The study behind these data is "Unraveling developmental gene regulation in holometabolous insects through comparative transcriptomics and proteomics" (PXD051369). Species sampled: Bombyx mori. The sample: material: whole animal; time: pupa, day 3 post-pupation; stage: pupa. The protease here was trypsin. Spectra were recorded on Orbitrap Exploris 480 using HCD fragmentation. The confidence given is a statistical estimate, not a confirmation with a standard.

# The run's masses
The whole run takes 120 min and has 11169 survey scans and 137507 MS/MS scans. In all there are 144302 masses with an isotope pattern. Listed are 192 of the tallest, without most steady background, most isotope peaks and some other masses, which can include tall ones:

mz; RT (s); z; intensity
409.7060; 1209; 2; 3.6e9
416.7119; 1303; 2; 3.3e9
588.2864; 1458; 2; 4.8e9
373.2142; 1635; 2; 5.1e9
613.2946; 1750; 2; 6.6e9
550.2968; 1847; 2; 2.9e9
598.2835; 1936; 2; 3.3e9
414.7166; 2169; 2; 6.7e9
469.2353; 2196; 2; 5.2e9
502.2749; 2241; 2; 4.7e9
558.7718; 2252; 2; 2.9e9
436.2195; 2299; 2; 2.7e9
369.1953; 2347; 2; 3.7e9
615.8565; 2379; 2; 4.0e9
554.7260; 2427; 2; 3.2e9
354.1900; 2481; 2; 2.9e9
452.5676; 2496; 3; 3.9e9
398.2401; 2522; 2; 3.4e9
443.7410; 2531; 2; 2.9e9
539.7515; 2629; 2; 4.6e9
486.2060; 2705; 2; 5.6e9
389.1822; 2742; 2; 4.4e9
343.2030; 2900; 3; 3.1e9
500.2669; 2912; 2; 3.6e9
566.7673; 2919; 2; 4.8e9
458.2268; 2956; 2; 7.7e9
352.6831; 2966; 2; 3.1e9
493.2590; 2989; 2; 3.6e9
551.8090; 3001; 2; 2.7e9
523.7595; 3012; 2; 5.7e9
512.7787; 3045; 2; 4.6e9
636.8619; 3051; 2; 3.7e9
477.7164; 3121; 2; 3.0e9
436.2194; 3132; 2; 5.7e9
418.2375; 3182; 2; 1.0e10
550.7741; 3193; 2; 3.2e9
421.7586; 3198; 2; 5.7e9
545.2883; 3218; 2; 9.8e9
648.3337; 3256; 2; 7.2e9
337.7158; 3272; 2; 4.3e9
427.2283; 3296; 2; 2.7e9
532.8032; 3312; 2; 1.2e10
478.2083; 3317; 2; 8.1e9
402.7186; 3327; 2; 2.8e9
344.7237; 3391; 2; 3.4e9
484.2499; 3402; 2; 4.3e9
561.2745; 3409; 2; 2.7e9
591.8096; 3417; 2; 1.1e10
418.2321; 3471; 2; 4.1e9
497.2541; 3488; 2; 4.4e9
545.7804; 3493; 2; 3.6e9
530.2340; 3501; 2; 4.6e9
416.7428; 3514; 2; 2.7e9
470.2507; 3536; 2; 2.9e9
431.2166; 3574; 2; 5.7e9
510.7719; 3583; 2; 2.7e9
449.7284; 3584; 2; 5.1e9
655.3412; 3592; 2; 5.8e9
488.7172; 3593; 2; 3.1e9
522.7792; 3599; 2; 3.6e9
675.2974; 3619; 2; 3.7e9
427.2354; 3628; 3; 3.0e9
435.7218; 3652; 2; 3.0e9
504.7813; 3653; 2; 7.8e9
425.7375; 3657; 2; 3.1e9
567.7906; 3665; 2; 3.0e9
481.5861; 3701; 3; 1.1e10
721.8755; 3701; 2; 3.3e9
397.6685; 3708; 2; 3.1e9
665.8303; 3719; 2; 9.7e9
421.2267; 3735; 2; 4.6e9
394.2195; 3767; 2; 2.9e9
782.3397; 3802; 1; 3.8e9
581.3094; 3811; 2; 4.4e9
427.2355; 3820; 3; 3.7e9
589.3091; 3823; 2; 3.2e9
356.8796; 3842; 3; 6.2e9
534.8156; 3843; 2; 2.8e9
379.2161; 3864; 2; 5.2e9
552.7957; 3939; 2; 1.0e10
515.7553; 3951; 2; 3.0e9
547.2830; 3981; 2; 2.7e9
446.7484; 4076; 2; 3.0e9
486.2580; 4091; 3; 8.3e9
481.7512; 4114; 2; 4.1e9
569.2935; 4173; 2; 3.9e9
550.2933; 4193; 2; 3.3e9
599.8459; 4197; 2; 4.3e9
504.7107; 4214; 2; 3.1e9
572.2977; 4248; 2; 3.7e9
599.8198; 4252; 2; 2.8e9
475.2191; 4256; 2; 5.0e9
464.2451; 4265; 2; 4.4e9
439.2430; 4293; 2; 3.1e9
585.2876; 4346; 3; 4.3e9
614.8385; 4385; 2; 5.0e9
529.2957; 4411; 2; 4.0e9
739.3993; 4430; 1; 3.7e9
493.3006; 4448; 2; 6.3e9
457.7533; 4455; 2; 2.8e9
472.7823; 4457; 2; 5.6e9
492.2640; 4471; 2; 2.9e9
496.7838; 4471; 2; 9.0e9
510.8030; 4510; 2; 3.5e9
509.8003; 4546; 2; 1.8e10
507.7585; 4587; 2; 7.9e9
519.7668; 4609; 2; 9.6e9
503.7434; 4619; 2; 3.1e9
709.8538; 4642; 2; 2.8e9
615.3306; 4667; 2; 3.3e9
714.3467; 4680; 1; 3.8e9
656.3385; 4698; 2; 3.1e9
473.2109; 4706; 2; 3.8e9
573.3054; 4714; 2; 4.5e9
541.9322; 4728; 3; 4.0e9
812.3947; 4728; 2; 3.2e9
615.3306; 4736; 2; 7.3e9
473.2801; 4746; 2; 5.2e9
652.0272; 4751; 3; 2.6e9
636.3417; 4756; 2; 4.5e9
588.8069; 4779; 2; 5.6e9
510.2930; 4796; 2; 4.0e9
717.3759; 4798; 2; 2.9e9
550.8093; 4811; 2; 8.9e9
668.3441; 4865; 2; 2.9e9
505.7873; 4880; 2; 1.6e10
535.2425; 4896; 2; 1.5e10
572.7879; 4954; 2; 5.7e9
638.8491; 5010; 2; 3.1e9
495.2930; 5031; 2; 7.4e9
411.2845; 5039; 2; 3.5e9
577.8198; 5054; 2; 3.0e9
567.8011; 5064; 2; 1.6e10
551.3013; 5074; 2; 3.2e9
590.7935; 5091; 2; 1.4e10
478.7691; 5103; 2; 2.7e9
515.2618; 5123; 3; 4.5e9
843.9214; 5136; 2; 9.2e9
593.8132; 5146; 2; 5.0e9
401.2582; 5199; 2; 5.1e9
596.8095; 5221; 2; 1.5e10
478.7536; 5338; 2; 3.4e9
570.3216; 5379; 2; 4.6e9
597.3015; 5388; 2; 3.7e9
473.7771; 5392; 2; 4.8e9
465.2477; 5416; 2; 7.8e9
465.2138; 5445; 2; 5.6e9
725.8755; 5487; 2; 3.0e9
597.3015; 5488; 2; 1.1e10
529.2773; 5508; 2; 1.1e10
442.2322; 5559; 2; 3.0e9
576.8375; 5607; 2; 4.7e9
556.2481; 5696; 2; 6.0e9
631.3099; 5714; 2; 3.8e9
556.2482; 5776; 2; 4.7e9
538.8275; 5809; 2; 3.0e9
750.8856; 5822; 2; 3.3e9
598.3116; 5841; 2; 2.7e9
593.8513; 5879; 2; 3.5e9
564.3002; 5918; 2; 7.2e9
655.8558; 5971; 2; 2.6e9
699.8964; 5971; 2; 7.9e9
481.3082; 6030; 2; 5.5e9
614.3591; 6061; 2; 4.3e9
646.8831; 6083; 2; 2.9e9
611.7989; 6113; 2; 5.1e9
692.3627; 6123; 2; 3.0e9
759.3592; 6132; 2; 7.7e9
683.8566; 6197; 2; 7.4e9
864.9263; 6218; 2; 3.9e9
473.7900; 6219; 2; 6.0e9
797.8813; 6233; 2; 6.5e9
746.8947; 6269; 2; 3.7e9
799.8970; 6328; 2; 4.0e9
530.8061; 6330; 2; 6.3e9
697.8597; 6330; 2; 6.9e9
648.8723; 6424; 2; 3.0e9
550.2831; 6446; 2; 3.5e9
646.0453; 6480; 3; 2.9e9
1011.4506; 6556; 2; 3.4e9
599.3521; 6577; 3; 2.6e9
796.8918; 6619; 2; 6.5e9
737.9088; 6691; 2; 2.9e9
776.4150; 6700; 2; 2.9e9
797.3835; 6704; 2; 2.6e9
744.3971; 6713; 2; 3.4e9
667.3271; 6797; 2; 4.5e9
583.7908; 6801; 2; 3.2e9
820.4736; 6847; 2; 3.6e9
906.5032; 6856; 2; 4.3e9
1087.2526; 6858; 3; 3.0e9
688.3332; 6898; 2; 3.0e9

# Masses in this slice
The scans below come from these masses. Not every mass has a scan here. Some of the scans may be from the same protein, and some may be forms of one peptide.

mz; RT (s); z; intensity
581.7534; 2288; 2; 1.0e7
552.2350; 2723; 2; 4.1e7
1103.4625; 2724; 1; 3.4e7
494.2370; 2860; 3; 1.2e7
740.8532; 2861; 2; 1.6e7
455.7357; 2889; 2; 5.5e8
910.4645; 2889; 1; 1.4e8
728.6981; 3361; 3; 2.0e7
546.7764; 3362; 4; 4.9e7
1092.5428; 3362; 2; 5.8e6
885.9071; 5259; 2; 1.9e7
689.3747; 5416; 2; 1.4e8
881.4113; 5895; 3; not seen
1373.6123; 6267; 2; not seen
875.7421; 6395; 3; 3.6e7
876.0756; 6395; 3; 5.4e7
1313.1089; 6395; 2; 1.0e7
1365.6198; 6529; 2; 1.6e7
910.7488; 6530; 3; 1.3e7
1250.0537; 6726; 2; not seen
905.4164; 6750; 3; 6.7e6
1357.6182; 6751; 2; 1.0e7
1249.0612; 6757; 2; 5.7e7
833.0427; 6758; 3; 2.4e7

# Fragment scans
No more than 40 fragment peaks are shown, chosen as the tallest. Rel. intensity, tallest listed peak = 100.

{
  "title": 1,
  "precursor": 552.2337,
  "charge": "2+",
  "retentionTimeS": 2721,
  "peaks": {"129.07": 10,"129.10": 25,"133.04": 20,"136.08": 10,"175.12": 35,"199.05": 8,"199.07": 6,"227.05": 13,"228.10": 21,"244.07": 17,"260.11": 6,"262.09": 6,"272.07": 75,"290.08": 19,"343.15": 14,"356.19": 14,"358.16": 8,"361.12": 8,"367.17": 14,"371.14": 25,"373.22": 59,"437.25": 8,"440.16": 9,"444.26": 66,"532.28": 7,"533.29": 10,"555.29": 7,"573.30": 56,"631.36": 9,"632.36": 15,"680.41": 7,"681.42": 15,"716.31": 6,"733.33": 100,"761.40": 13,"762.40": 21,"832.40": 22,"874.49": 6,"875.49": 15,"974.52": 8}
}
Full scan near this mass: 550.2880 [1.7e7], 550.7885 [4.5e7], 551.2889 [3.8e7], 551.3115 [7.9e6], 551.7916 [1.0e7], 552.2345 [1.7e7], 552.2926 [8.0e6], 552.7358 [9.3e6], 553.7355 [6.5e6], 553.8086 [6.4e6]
Peaks accounted for:
  175.12 y1 +R
  373.22 y3 +PT
  444.26 y4 +A
  573.30 y5 +E
  733.33 y6 +C[Carbamidomethyl]
  367.17 y6^2+
  832.40 y7 +V
  272.07 b2 +C[Carbamidomethyl]Q[Ammonia-loss]
  371.14 b3 +V
  356.19 y3-NH3
  555.29 y5-H2O
  716.31 y6-NH3
  358.16 y6-H2O^2+
  133.04 a1
  244.07 a2
  343.15 a3
  260.11 internal VC[Carbamidomethyl]
  262.09 internal C[Carbamidomethyl]E-CO
  290.08 internal C[Carbamidomethyl]E
  361.12 internal C[Carbamidomethyl]EA
Plausible peptides:
1. C[Carbamidomethyl]Q[Ammonia-loss]VC[Carbamidomethyl]EAPTR, probability 90%
Protein: Collagen IV NC1 domain-containing protein (A0A8R2LTC3)

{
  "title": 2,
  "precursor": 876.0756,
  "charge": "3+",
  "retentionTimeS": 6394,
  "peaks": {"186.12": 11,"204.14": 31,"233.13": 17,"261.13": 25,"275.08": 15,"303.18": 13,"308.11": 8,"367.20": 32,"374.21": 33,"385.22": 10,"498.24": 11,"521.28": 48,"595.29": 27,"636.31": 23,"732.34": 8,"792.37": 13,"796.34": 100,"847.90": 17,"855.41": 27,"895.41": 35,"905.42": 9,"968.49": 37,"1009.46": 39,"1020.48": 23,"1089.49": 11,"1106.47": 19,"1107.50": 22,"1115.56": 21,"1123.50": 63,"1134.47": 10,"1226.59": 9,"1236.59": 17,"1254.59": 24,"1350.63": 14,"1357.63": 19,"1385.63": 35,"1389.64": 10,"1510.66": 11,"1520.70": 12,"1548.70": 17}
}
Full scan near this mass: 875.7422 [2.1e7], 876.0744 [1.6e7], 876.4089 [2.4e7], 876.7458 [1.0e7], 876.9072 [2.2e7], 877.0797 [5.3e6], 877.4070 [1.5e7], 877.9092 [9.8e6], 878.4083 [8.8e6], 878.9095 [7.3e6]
Peaks accounted for:
  303.18 y2 +QR
  374.21 y3 +A
  521.28 y4 +F
  636.31 y5 +D
  796.34 y6 +C[Carbamidomethyl]
  895.41 y7 +V
  1009.46 y8 +N
  1123.50 y9 +N
  1236.59 y10 +L
  1350.63 y11 +N
  1510.66 y12 +C[Carbamidomethyl]
  595.29 b5
  855.41 b7 +PY
  968.49 b8 +L
  1115.56 b9 +F
  1389.64 b11 +C[Carbamidomethyl]N
  1106.47 y9-NH3
  233.13 internal PY-CO
  261.13 internal PY
  275.08 internal C[Carbamidomethyl]N
  308.11 internal FC[Carbamidomethyl]
Plausible peptides:
1. KFSTMPYLFC[Carbamidomethyl]NLNNVC[Carbamidomethyl]DFAQR via the M+1 peak, probability 99%
Protein: Collagen IV NC1 domain-containing protein (A0A8R2LTC3)

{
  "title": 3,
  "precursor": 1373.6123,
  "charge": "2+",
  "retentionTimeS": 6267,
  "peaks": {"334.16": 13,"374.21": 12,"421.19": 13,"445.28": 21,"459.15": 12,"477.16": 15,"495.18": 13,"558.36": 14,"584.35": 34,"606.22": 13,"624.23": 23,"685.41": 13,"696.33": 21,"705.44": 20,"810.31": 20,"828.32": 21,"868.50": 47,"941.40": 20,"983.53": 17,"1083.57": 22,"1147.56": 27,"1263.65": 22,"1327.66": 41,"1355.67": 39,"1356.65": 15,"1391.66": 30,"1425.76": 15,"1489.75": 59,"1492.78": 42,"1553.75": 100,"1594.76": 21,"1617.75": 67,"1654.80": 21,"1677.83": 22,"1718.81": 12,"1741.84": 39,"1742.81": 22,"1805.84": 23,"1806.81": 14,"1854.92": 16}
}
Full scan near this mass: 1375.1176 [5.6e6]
Peaks accounted for:
  374.21 y3 +QAR
  584.35 y5 +PI
  685.41 y6 +T
  1147.56 y10
  1391.66 y12 +PM[Oxidation]
  696.33 y12^2+
  1617.75 y14 +PE
  1718.81 y15 +T
  1805.84 y16 +S
  828.32 b6
  941.40 b7 +L
  1083.57 y10-CH4SO
  1327.66 y12-CH4SO
  1553.75 y14-CH4SO
  1654.80 y15-CH4SO
  1741.84 y16-CH4SO
  1854.92 y17-CH4SO
  477.16 b4-H2O
  624.23 b5-H2O
  810.31 b6-H2O
  421.19 internal SFW
Plausible peptides:
1. EDYSFWLSTPEPM[Oxidation]PM[Oxidation]AM[Oxidation]TPIQAR, probability 35%
Protein: Collagen IV NC1 domain-containing protein (A0A8R2LTC3), if the peptide is right

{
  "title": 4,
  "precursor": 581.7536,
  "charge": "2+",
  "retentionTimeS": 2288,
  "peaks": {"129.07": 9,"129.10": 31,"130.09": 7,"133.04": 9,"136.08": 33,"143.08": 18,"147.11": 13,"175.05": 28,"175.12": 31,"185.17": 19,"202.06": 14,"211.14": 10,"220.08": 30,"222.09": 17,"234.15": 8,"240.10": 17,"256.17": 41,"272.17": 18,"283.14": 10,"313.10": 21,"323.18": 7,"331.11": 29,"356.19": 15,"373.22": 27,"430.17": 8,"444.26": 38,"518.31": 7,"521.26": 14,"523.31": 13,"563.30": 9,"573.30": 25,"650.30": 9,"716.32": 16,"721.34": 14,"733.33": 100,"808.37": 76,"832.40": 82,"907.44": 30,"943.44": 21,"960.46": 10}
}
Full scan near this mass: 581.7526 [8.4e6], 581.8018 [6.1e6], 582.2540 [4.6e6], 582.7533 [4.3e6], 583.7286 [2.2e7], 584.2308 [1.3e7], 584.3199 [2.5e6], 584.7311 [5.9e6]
Relative to scan 1, the neutral mass is about 59.04 Da heavier. The peaks in common include scan 1's y1, y3, y4, y5, y6 and y7. Shifted by that mass: scan 1's b2 to 331.11, b3 to 430.17.
Peaks accounted for:
  175.12 y1 +R
  373.22 y3 +PT
  444.26 y4 +A
  573.30 y5 +E
  733.33 y6 +C[Carbamidomethyl]
  832.40 y7 +V
  960.46 y8 +Q
  331.11 b2 +[Acetyl]-C[Carbamidomethyl]Q
  430.17 b3 +V
  356.19 y3-NH3
  943.44 y8-NH3
  313.10 b2-H2O
  175.05 a1
  133.04 imm. C(cam)
Plausible peptides:
1. [Acetyl]-C[Carbamidomethyl]QVC[Carbamidomethyl]EAPTR, probability 90%
Protein: Collagen IV NC1 domain-containing protein (A0A8R2LTC3)

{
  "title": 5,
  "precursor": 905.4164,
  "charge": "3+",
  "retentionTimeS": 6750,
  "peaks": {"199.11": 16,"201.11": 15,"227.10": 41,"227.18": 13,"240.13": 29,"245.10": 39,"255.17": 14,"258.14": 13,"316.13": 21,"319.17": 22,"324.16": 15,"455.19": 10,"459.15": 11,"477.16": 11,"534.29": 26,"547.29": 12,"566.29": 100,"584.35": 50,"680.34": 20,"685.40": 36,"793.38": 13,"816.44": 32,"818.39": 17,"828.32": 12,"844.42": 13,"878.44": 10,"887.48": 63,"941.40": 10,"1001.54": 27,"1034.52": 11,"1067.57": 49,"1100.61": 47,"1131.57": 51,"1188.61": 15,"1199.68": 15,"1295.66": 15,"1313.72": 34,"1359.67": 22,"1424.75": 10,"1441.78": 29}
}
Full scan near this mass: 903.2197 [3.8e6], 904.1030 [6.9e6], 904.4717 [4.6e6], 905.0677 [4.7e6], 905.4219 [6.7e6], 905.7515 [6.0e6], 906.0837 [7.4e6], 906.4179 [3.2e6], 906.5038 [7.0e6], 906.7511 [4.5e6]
Peaks accounted for:
  584.35 y5
  685.40 y6 +T
  816.44 y7 +M
  887.48 y8 +A
  1034.52 y9 +M[Oxidation]
  1131.57 y10 +P
  566.29 y10^2+
  1359.67 y12 +PM
  680.34 y12^2+
  793.38 y14^2+ +PE
  828.32 b6
  941.40 b7 +L
  1067.57 y10-CH4SO
  534.29 y10-CH4SO^2+
  1295.66 y12-CH4SO
  477.16 b4-H2O
  199.11 internal TP
  227.10 internal PE
  245.10 internal PM[Oxidation]
  316.13 internal PM[Oxidation]A
  324.16 internal PEP
Plausible peptides:
1. EDYSFWLSTPEPMPM[Oxidation]AMTPIQAR, probability 90%
Protein: Collagen IV NC1 domain-containing protein (A0A8R2LTC3)

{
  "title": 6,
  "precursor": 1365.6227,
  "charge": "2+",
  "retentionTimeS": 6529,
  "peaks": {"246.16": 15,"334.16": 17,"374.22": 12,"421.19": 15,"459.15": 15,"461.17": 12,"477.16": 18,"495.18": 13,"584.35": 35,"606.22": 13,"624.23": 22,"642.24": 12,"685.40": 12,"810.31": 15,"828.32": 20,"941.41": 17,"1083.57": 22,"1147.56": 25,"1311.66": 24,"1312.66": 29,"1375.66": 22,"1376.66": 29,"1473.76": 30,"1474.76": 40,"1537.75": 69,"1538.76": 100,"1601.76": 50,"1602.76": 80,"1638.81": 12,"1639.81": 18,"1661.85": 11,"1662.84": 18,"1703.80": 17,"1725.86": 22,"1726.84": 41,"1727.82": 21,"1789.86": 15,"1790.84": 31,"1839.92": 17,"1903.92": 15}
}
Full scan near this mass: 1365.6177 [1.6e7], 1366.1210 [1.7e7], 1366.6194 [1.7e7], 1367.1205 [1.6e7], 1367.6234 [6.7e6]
Relative to scan 5, the neutral mass is about 16.00 Da heavier. The peaks in common include scan 5's b6, b7, y5 and y6. Shifted by that mass: that scan's y10 to 1147.56, y12 to 1375.66.
Peaks accounted for:
  246.16 y2 +AR
  374.22 y3 +Q
  584.35 y5 +PI
  685.40 y6 +T
  1147.56 y10
  1375.66 y12 +PM
  1601.76 y14 +PE
  1789.86 y16 +ST
  642.24 b5
  828.32 b6 +W
  941.41 b7 +L
  1083.57 y10-CH4SO
  1311.66 y12-CH4SO
  1537.75 y14-CH4SO
  1638.81 y15-CH4SO
  477.16 b4-H2O
  624.23 b5-H2O
  810.31 b6-H2O
  421.19 internal SFW
  1312.66 y12-CH4SO isotope
  1376.66 y12 isotope
  1538.76 y14-CH4SO isotope
  1602.76 y14 isotope
  1639.81 y15-CH4SO isotope
Plausible peptides:
1. EDYSFWLSTPEPMPM[Oxidation]AM[Oxidation]TPIQAR, probability 95%
Protein: Collagen IV NC1 domain-containing protein (A0A8R2LTC3)

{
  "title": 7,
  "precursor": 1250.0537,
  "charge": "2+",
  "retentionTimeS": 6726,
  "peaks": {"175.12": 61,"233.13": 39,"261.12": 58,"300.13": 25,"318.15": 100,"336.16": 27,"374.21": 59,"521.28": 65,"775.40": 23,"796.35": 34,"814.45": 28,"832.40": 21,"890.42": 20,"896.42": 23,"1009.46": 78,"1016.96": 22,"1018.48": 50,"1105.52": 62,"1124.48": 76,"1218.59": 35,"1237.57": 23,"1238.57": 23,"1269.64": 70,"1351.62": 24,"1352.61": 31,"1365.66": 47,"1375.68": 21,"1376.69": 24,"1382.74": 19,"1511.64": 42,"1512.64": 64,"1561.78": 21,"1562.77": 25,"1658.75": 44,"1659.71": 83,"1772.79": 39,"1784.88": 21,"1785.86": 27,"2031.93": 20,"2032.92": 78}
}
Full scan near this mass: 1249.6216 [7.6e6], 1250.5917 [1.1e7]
Peaks accounted for:
  175.12 y1 +R
  374.21 y3 +AQ
  521.28 y4 +F
  796.35 y6 +C[Carbamidomethyl]D
  1009.46 y8 +NV
  1124.48 y9 +N[Deamidated]
  1237.57 y10 +L
  1351.62 y11 +N
  1511.64 y12 +C[Carbamidomethyl]
  2031.93 y16
  336.16 b3 +FST
  318.15 b3-H2O
  1238.57 y10 isotope
  1512.64 y12 isotope
  2032.92 y16 isotope
Plausible peptides:
1. FSTMPYLFC[Carbamidomethyl]NLN[Deamidated]NVC[Carbamidomethyl]DFAQR via the M+1 peak, probability 80%
Protein: Collagen IV NC1 domain-containing protein (A0A8R2LTC3), if the peptide is right

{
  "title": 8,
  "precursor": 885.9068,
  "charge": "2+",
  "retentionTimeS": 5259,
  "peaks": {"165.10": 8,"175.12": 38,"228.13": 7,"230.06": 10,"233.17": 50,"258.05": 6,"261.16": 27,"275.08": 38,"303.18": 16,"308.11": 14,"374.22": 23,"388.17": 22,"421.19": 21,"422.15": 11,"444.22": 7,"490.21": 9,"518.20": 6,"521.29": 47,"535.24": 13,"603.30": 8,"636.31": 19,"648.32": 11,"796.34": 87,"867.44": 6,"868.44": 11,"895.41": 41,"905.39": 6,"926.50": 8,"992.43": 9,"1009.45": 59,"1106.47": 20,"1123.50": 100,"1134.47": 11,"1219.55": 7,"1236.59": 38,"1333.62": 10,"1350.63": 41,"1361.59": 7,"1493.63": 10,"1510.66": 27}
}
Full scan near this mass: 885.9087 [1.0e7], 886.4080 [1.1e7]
Peaks accounted for:
  175.12 y1 +R
  303.18 y2 +Q
  374.22 y3 +A
  521.29 y4 +F
  636.31 y5 +D
  796.34 y6 +C[Carbamidomethyl]
  895.41 y7 +V
  1009.45 y8 +N
  1123.50 y9 +N
  1236.59 y10 +L
  1350.63 y11 +N
  1510.66 y12 +C[Carbamidomethyl]
  261.16 b2 +LF
  421.19 b3 +C[Carbamidomethyl]
  535.24 b4 +N
  648.32 b5 +L
  992.43 y8-NH3
  1106.47 y9-NH3
  1219.55 y10-NH3
  1493.63 y12-NH3
  233.17 a2
  228.13 internal NL
  275.08 internal C[Carbamidomethyl]N
  308.11 internal FC[Carbamidomethyl]
  388.17 internal C[Carbamidomethyl]NL
  422.15 internal FC[Carbamidomethyl]N
Plausible peptides:
1. LFC[Carbamidomethyl]NLNNVC[Carbamidomethyl]DFAQR, probability 99%
Protein: Collagen IV NC1 domain-containing protein (A0A8R2LTC3)

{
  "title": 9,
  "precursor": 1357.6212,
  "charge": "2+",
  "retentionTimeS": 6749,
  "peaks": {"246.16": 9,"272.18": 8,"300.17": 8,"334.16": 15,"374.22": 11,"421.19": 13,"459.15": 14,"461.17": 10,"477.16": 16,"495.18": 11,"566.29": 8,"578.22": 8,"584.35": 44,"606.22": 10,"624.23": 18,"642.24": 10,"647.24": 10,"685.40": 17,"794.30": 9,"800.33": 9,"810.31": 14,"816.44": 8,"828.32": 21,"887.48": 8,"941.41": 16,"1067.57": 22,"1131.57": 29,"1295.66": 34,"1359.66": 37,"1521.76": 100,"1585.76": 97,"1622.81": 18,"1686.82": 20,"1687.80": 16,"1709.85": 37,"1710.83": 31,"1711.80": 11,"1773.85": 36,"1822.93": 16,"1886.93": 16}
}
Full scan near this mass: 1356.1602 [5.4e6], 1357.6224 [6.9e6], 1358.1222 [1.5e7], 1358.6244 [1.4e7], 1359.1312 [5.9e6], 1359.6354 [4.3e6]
Same neutral mass as scan 5, in a different charge state and at about the same time. Shared peaks include scan 5's b6, b7, y5, y6, y7, y8, y10 and y12.
Peaks accounted for:
  246.16 y2 +AR
  374.22 y3 +Q
  584.35 y5 +PI
  685.40 y6 +T
  816.44 y7 +M
  887.48 y8 +A
  1131.57 y10 +PM[Oxidation]
  1359.66 y12 +PM
  1585.76 y14 +PE
  1686.82 y15 +T
  1773.85 y16 +S
  1886.93 y17 +L
  642.24 b5
  828.32 b6 +W
  941.41 b7 +L
  1067.57 y10-CH4SO
  1295.66 y12-CH4SO
  1521.76 y14-CH4SO
  1622.81 y15-CH4SO
  1709.85 y16-CH4SO
  1822.93 y17-CH4SO
  477.16 b4-H2O
  624.23 b5-H2O
  810.31 b6-H2O
  800.33 a6
  272.18 internal WL-CO
  300.17 internal WL
  334.16 internal FW
  421.19 internal SFW
Plausible peptides:
1. EDYSFWLSTPEPMPM[Oxidation]AMTPIQAR, probability 99%
Protein: Collagen IV NC1 domain-containing protein (A0A8R2LTC3)

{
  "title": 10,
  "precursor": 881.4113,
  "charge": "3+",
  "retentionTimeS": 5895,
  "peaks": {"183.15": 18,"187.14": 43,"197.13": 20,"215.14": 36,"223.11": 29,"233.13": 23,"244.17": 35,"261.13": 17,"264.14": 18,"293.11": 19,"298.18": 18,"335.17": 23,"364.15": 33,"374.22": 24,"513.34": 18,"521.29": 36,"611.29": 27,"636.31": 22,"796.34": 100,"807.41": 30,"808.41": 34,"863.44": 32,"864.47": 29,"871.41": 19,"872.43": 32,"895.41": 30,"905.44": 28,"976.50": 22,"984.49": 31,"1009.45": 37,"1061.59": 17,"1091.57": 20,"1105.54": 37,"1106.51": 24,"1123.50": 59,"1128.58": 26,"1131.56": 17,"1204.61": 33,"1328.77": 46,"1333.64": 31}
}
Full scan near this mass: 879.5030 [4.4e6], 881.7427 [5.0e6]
Peaks accounted for:
  374.22 y3 +AQR
  521.29 y4 +F
  636.31 y5 +D
  796.34 y6 +C[Carbamidomethyl]
  895.41 y7 +V
  1009.45 y8 +N
  1123.50 y9 +N
  611.29 b5
  871.41 b7 +PY
  984.49 b8 +L
  1131.56 b9 +F
  807.41 b7-CH4SO
Plausible peptides:
1. KFSTM[Oxidation]PYLFC[Carbamidomethyl]NLNNVC[Carbamidomethyl]DFAQR via the M+1 peak, probability 98%
Protein: Collagen IV NC1 domain-containing protein (A0A8R2LTC3)

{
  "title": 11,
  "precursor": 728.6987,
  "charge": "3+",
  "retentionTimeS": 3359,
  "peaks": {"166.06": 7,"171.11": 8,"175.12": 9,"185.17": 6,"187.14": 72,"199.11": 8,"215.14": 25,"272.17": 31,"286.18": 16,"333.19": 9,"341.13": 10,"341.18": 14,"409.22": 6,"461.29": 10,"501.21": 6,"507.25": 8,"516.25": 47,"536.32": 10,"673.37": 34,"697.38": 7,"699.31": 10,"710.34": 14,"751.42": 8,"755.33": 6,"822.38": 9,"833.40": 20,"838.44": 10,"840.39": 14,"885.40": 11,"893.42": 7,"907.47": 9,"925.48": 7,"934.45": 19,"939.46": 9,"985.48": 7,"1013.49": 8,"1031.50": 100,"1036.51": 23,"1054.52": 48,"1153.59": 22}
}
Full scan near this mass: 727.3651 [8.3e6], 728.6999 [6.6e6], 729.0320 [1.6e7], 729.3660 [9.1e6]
Peaks accounted for:
  333.19 y2 +WK
  461.29 y3 +K
  673.37 y5 +PD
  833.40 y6 +C[Carbamidomethyl]
  934.45 y7 +T
  1031.50 y8 +P
  516.25 y8^2+
  893.42 y15^2+
  985.48 y17^2+ +AI
  215.14 b2 +TI
  286.18 b3 +A
  536.32 b5 +IH
  838.44 b8 +SQS
  925.48 b9 +S
  1054.52 b10 +E
  1153.59 b11 +V
  1013.49 y8-H2O
  507.25 y8-H2O^2+
  907.47 b9-H2O
  1036.51 b10-H2O
  187.14 a2
  171.11 internal PT-CO
  199.11 internal PT
  341.18 internal PDK
  409.22 internal AIHS
  699.31 internal PTC[Carbamidomethyl]PDK
Plausible peptides:
1. TIAIHSQSSEVPTC[Carbamidomethyl]PDKWK, probability 99%
Protein: Collagen IV NC1 domain-containing protein (A0A8R2LTC3)

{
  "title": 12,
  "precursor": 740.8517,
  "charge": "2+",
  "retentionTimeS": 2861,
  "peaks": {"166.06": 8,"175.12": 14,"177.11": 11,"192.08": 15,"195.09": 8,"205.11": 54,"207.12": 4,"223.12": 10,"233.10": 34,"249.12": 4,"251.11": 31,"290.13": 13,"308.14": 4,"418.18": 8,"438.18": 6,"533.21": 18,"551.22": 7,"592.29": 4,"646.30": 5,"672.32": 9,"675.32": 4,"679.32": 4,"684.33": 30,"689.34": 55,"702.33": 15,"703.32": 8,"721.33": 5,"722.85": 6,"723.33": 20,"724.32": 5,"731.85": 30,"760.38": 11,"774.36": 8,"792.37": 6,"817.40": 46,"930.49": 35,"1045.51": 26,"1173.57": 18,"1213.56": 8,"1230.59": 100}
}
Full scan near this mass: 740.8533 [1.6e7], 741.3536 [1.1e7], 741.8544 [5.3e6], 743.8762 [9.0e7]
Peaks accounted for:
  175.12 y1 +R
  592.29 y5
  689.34 y6 +P
  760.38 y7 +A
  817.40 y8 +G
  930.49 y9 +L
  1045.51 y10 +D
  1173.57 y11 +Q
  1230.59 y12 +G
  684.33 y13^2+ +H
  251.11 b2 +[Acetyl]-AH
  308.14 b3 +G
  551.22 b5 +QD
  721.33 b7 +LG
  792.37 b8 +A
  672.32 y6-NH3
  1213.56 y12-NH3
  675.32 y13-H2O^2+
  233.10 b2-H2O
  290.13 b3-H2O
  418.18 b4-H2O
  533.21 b5-H2O
  646.30 b6-H2O
  703.32 b7-H2O
  774.36 b8-H2O
  223.12 a2
  731.85 precursor-H2O^2+
  195.09 internal HG
  438.18 internal HGQD
Plausible peptides:
1. [Acetyl]-AHGQDLGAPGSC[Carbamidomethyl]LR, probability 85%
Protein: Collagen IV NC1 domain-containing protein (A0A8R2LTC3)

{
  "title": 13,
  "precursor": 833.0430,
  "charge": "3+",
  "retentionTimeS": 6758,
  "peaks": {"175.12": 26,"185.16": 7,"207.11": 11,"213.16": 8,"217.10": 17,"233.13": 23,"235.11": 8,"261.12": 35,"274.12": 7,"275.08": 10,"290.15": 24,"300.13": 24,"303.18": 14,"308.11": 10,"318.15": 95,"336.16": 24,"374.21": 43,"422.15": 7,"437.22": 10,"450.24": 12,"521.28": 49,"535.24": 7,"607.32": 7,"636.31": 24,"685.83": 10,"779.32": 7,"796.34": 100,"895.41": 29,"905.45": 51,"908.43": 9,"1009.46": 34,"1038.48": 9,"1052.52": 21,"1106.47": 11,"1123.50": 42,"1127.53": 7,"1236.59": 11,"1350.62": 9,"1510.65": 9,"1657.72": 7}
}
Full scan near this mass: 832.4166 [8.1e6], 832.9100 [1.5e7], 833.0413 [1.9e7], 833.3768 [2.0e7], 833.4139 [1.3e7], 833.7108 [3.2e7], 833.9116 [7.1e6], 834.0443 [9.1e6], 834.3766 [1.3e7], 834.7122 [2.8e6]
Relative to scan 8, the neutral mass is about 726.31 Da heavier. Shared peaks include that scan's y5, y6, y7, y8, y9, y10, y11 and y12.
Peaks accounted for:
  175.12 y1 +R
  303.18 y2 +Q
  374.21 y3 +A
  521.28 y4 +F
  636.31 y5 +D
  796.34 y6 +C[Carbamidomethyl]
  895.41 y7 +V
  1009.46 y8 +N
  1123.50 y9 +N
  1236.59 y10 +L
  1350.62 y11 +N
  1510.65 y12 +C[Carbamidomethyl]
  1657.72 y13 +F
  235.11 b2 +FS
  336.16 b3 +T
  779.32 y6-NH3
  1106.47 y9-NH3
  217.10 b2-H2O
  318.15 b3-H2O
  207.11 a2
  233.13 internal PY-CO
  261.12 internal PY
  275.08 internal C[Carbamidomethyl]N
  308.11 internal FC[Carbamidomethyl]
  422.15 internal FC[Carbamidomethyl]N
  535.24 internal LFC[Carbamidomethyl]N
Plausible peptides:
1. FSTMPYLFC[Carbamidomethyl]NLNNVC[Carbamidomethyl]DFAQR, probability 99%
Protein: Collagen IV NC1 domain-containing protein (A0A8R2LTC3)

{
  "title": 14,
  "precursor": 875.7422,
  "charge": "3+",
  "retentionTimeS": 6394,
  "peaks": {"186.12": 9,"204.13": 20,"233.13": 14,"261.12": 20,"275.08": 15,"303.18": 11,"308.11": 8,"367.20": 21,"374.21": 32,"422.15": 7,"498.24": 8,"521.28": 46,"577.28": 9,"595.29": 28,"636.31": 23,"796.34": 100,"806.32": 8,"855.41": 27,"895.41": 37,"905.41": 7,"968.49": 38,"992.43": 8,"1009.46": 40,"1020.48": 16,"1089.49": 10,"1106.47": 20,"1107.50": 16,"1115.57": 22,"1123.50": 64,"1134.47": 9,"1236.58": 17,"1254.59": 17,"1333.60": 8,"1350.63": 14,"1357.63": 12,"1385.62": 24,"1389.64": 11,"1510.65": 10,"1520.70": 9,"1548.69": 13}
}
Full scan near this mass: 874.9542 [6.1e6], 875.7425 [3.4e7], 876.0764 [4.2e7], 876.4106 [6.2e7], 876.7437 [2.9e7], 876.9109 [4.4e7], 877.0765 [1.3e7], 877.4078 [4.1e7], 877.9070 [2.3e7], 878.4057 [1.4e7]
Compared with scan 13, this peptide measures about 128.10 Da heavier. Shared peaks include that scan's y5, y6, y7, y8, y9, y10, y11 and y12.
Peaks accounted for:
  303.18 y2 +QR
  374.21 y3 +A
  521.28 y4 +F
  636.31 y5 +D
  796.34 y6 +C[Carbamidomethyl]
  895.41 y7 +V
  1009.46 y8 +N
  1123.50 y9 +N
  1236.58 y10 +L
  1350.63 y11 +N
  1510.65 y12 +C[Carbamidomethyl]
  595.29 b5
  855.41 b7 +PY
  968.49 b8 +L
  1115.57 b9 +F
  1389.64 b11 +C[Carbamidomethyl]N
  992.43 y8-NH3
  1106.47 y9-NH3
  1333.60 y11-NH3
  577.28 b5-H2O
  233.13 internal PY-CO
  261.12 internal PY
  275.08 internal C[Carbamidomethyl]N
  308.11 internal FC[Carbamidomethyl]
  422.15 internal FC[Carbamidomethyl]N
Plausible peptides:
1. KFSTMPYLFC[Carbamidomethyl]NLNNVC[Carbamidomethyl]DFAQR, probability 99%
Protein: Collagen IV NC1 domain-containing protein (A0A8R2LTC3)

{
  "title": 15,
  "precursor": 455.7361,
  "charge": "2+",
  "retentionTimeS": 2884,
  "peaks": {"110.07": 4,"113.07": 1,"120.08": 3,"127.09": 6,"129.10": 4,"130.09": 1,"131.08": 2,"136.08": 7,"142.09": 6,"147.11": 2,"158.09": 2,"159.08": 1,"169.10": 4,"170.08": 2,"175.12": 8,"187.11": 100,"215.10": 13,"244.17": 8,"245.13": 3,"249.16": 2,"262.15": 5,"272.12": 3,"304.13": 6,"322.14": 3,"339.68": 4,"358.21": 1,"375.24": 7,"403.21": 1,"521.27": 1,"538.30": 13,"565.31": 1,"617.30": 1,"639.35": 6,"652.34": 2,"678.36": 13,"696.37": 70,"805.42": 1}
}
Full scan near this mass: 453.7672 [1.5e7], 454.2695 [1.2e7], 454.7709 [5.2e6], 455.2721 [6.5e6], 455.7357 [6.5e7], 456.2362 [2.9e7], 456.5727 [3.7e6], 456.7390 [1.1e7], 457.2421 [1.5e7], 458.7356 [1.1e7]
Peaks accounted for:
  175.12 y1 +R
  262.15 y2 +S
  375.24 y3 +I
  538.30 y4 +Y
  639.35 y5 +T
  696.37 y6 +G
  215.10 b2 +DV
  272.12 b3 +G
  158.09 y1-NH3
  245.13 y2-NH3
  358.21 y3-NH3
  521.27 y4-NH3
  678.36 y6-H2O
  339.68 y6-H2O^2+
  187.11 a2
  131.08 internal GT-CO
  159.08 internal GT
  304.13 internal GTY-H2O
  322.14 internal GTY
  136.08 imm. Y
Plausible peptides:
1. DVGTYISR, probability 99%
Protein: Collagen IV NC1 domain-containing protein (A0A8R2LTC3)

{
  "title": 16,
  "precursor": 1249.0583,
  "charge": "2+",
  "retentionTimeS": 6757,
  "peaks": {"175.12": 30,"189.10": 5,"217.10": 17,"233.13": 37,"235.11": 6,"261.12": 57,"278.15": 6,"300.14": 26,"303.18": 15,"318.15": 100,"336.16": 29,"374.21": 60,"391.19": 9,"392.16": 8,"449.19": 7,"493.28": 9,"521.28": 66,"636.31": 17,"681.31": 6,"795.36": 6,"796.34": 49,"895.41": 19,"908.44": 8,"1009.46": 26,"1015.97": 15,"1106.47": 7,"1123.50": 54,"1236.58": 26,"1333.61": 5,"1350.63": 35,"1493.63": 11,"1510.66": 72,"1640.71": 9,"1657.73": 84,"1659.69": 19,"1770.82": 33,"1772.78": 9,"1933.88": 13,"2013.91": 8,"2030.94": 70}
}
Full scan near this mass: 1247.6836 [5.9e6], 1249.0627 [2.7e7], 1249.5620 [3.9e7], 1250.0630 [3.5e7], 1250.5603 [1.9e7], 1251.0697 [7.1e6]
The same neutral mass as scan 13, in a different charge state and at about the same time. The peaks in common include that scan's y6, y7, y8, y9, y10, y11, y12 and y13.
Peaks accounted for:
  175.12 y1 +R
  303.18 y2 +Q
  521.28 y4 +FA
  636.31 y5 +D
  796.34 y6 +C[Carbamidomethyl]
  895.41 y7 +V
  1009.46 y8 +N
  1123.50 y9 +N
  1236.58 y10 +L
  1350.63 y11 +N
  1510.66 y12 +C[Carbamidomethyl]
  1657.73 y13 +F
  1770.82 y14 +L
  1933.88 y15 +Y
  2030.94 y16 +P
  1015.97 y16^2+
  235.11 b2 +FS
  336.16 b3 +T
  1106.47 y9-NH3
  1333.61 y11-NH3
  1493.63 y12-NH3
  1640.71 y13-NH3
  2013.91 y16-NH3
  217.10 b2-H2O
  318.15 b3-H2O
  449.19 b4-H2O
  233.13 internal PY-CO
  261.12 internal PY
  374.21 internal PYL
  681.31 internal PYLFC[Carbamidomethyl]
  795.36 internal PYLFC[Carbamidomethyl]N
Plausible peptides:
1. FSTMPYLFC[Carbamidomethyl]NLNNVC[Carbamidomethyl]DFAQR, probability 99%
Protein: Collagen IV NC1 domain-containing protein (A0A8R2LTC3)

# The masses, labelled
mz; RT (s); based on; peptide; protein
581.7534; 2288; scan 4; [Acetyl]-C[Carbamidomethyl]QVC[Carbamidomethyl]EAPTR; Collagen IV NC1 domain-containing protein (A0A8R2LTC3)
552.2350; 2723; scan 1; C[Carbamidomethyl]Q[Ammonia-loss]VC[Carbamidomethyl]EAPTR; Collagen IV NC1 domain-containing protein (A0A8R2LTC3)
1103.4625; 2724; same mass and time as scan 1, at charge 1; C[Carbamidomethyl]Q[Ammonia-loss]VC[Carbamidomethyl]EAPTR; Collagen IV NC1 domain-containing protein (A0A8R2LTC3)
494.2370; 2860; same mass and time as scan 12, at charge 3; [Acetyl]-AHGQDLGAPGSC[Carbamidomethyl]LR; Collagen IV NC1 domain-containing protein (A0A8R2LTC3)
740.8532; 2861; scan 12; [Acetyl]-AHGQDLGAPGSC[Carbamidomethyl]LR; Collagen IV NC1 domain-containing protein (A0A8R2LTC3)
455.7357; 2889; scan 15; DVGTYISR; Collagen IV NC1 domain-containing protein (A0A8R2LTC3)
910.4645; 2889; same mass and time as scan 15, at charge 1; DVGTYISR; Collagen IV NC1 domain-containing protein (A0A8R2LTC3)
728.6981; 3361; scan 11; TIAIHSQSSEVPTC[Carbamidomethyl]PDKWK; Collagen IV NC1 domain-containing protein (A0A8R2LTC3)
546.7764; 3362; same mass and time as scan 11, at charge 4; TIAIHSQSSEVPTC[Carbamidomethyl]PDKWK; Collagen IV NC1 domain-containing protein (A0A8R2LTC3)
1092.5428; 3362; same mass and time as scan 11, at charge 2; TIAIHSQSSEVPTC[Carbamidomethyl]PDKWK; Collagen IV NC1 domain-containing protein (A0A8R2LTC3)
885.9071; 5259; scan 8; LFC[Carbamidomethyl]NLNNVC[Carbamidomethyl]DFAQR; Collagen IV NC1 domain-containing protein (A0A8R2LTC3)
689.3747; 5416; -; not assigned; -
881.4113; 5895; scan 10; KFSTM[Oxidation]PYLFC[Carbamidomethyl]NLNNVC[Carbamidomethyl]DFAQR via the M+1 peak; Collagen IV NC1 domain-containing protein (A0A8R2LTC3)
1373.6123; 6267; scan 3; EDYSFWLSTPEPM[Oxidation]PM[Oxidation]AM[Oxidation]TPIQAR (only a guess); Collagen IV NC1 domain-containing protein (A0A8R2LTC3), if the peptide is right
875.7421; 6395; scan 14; KFSTMPYLFC[Carbamidomethyl]NLNNVC[Carbamidomethyl]DFAQR; Collagen IV NC1 domain-containing protein (A0A8R2LTC3)
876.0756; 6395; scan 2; KFSTMPYLFC[Carbamidomethyl]NLNNVC[Carbamidomethyl]DFAQR via the M+1 peak; Collagen IV NC1 domain-containing protein (A0A8R2LTC3)
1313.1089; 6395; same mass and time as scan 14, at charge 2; KFSTMPYLFC[Carbamidomethyl]NLNNVC[Carbamidomethyl]DFAQR; Collagen IV NC1 domain-containing protein (A0A8R2LTC3)
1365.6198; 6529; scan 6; EDYSFWLSTPEPMPM[Oxidation]AM[Oxidation]TPIQAR; Collagen IV NC1 domain-containing protein (A0A8R2LTC3)
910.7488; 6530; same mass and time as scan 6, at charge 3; EDYSFWLSTPEPMPM[Oxidation]AM[Oxidation]TPIQAR; Collagen IV NC1 domain-containing protein (A0A8R2LTC3)
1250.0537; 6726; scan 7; FSTMPYLFC[Carbamidomethyl]NLN[Deamidated]NVC[Carbamidomethyl]DFAQR via the M+1 peak (uncertain); Collagen IV NC1 domain-containing protein (A0A8R2LTC3), if the peptide is right
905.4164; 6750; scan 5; EDYSFWLSTPEPMPM[Oxidation]AMTPIQAR; Collagen IV NC1 domain-containing protein (A0A8R2LTC3)
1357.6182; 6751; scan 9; EDYSFWLSTPEPMPM[Oxidation]AMTPIQAR; Collagen IV NC1 domain-containing protein (A0A8R2LTC3)
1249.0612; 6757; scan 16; FSTMPYLFC[Carbamidomethyl]NLNNVC[Carbamidomethyl]DFAQR; Collagen IV NC1 domain-containing protein (A0A8R2LTC3)
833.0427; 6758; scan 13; FSTMPYLFC[Carbamidomethyl]NLNNVC[Carbamidomethyl]DFAQR; Collagen IV NC1 domain-containing protein (A0A8R2LTC3)

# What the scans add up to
- Scans 1, 2, 4, 5, 6, 8, 9, 10, 11, 12, 13, 14, 15 and 16: 8 peptides of Collagen IV NC1 domain-containing protein (A0A8R2LTC3). These scans cover residues 1566-1659 of its 1806 residues. Scans 3 and 7 may belong here too.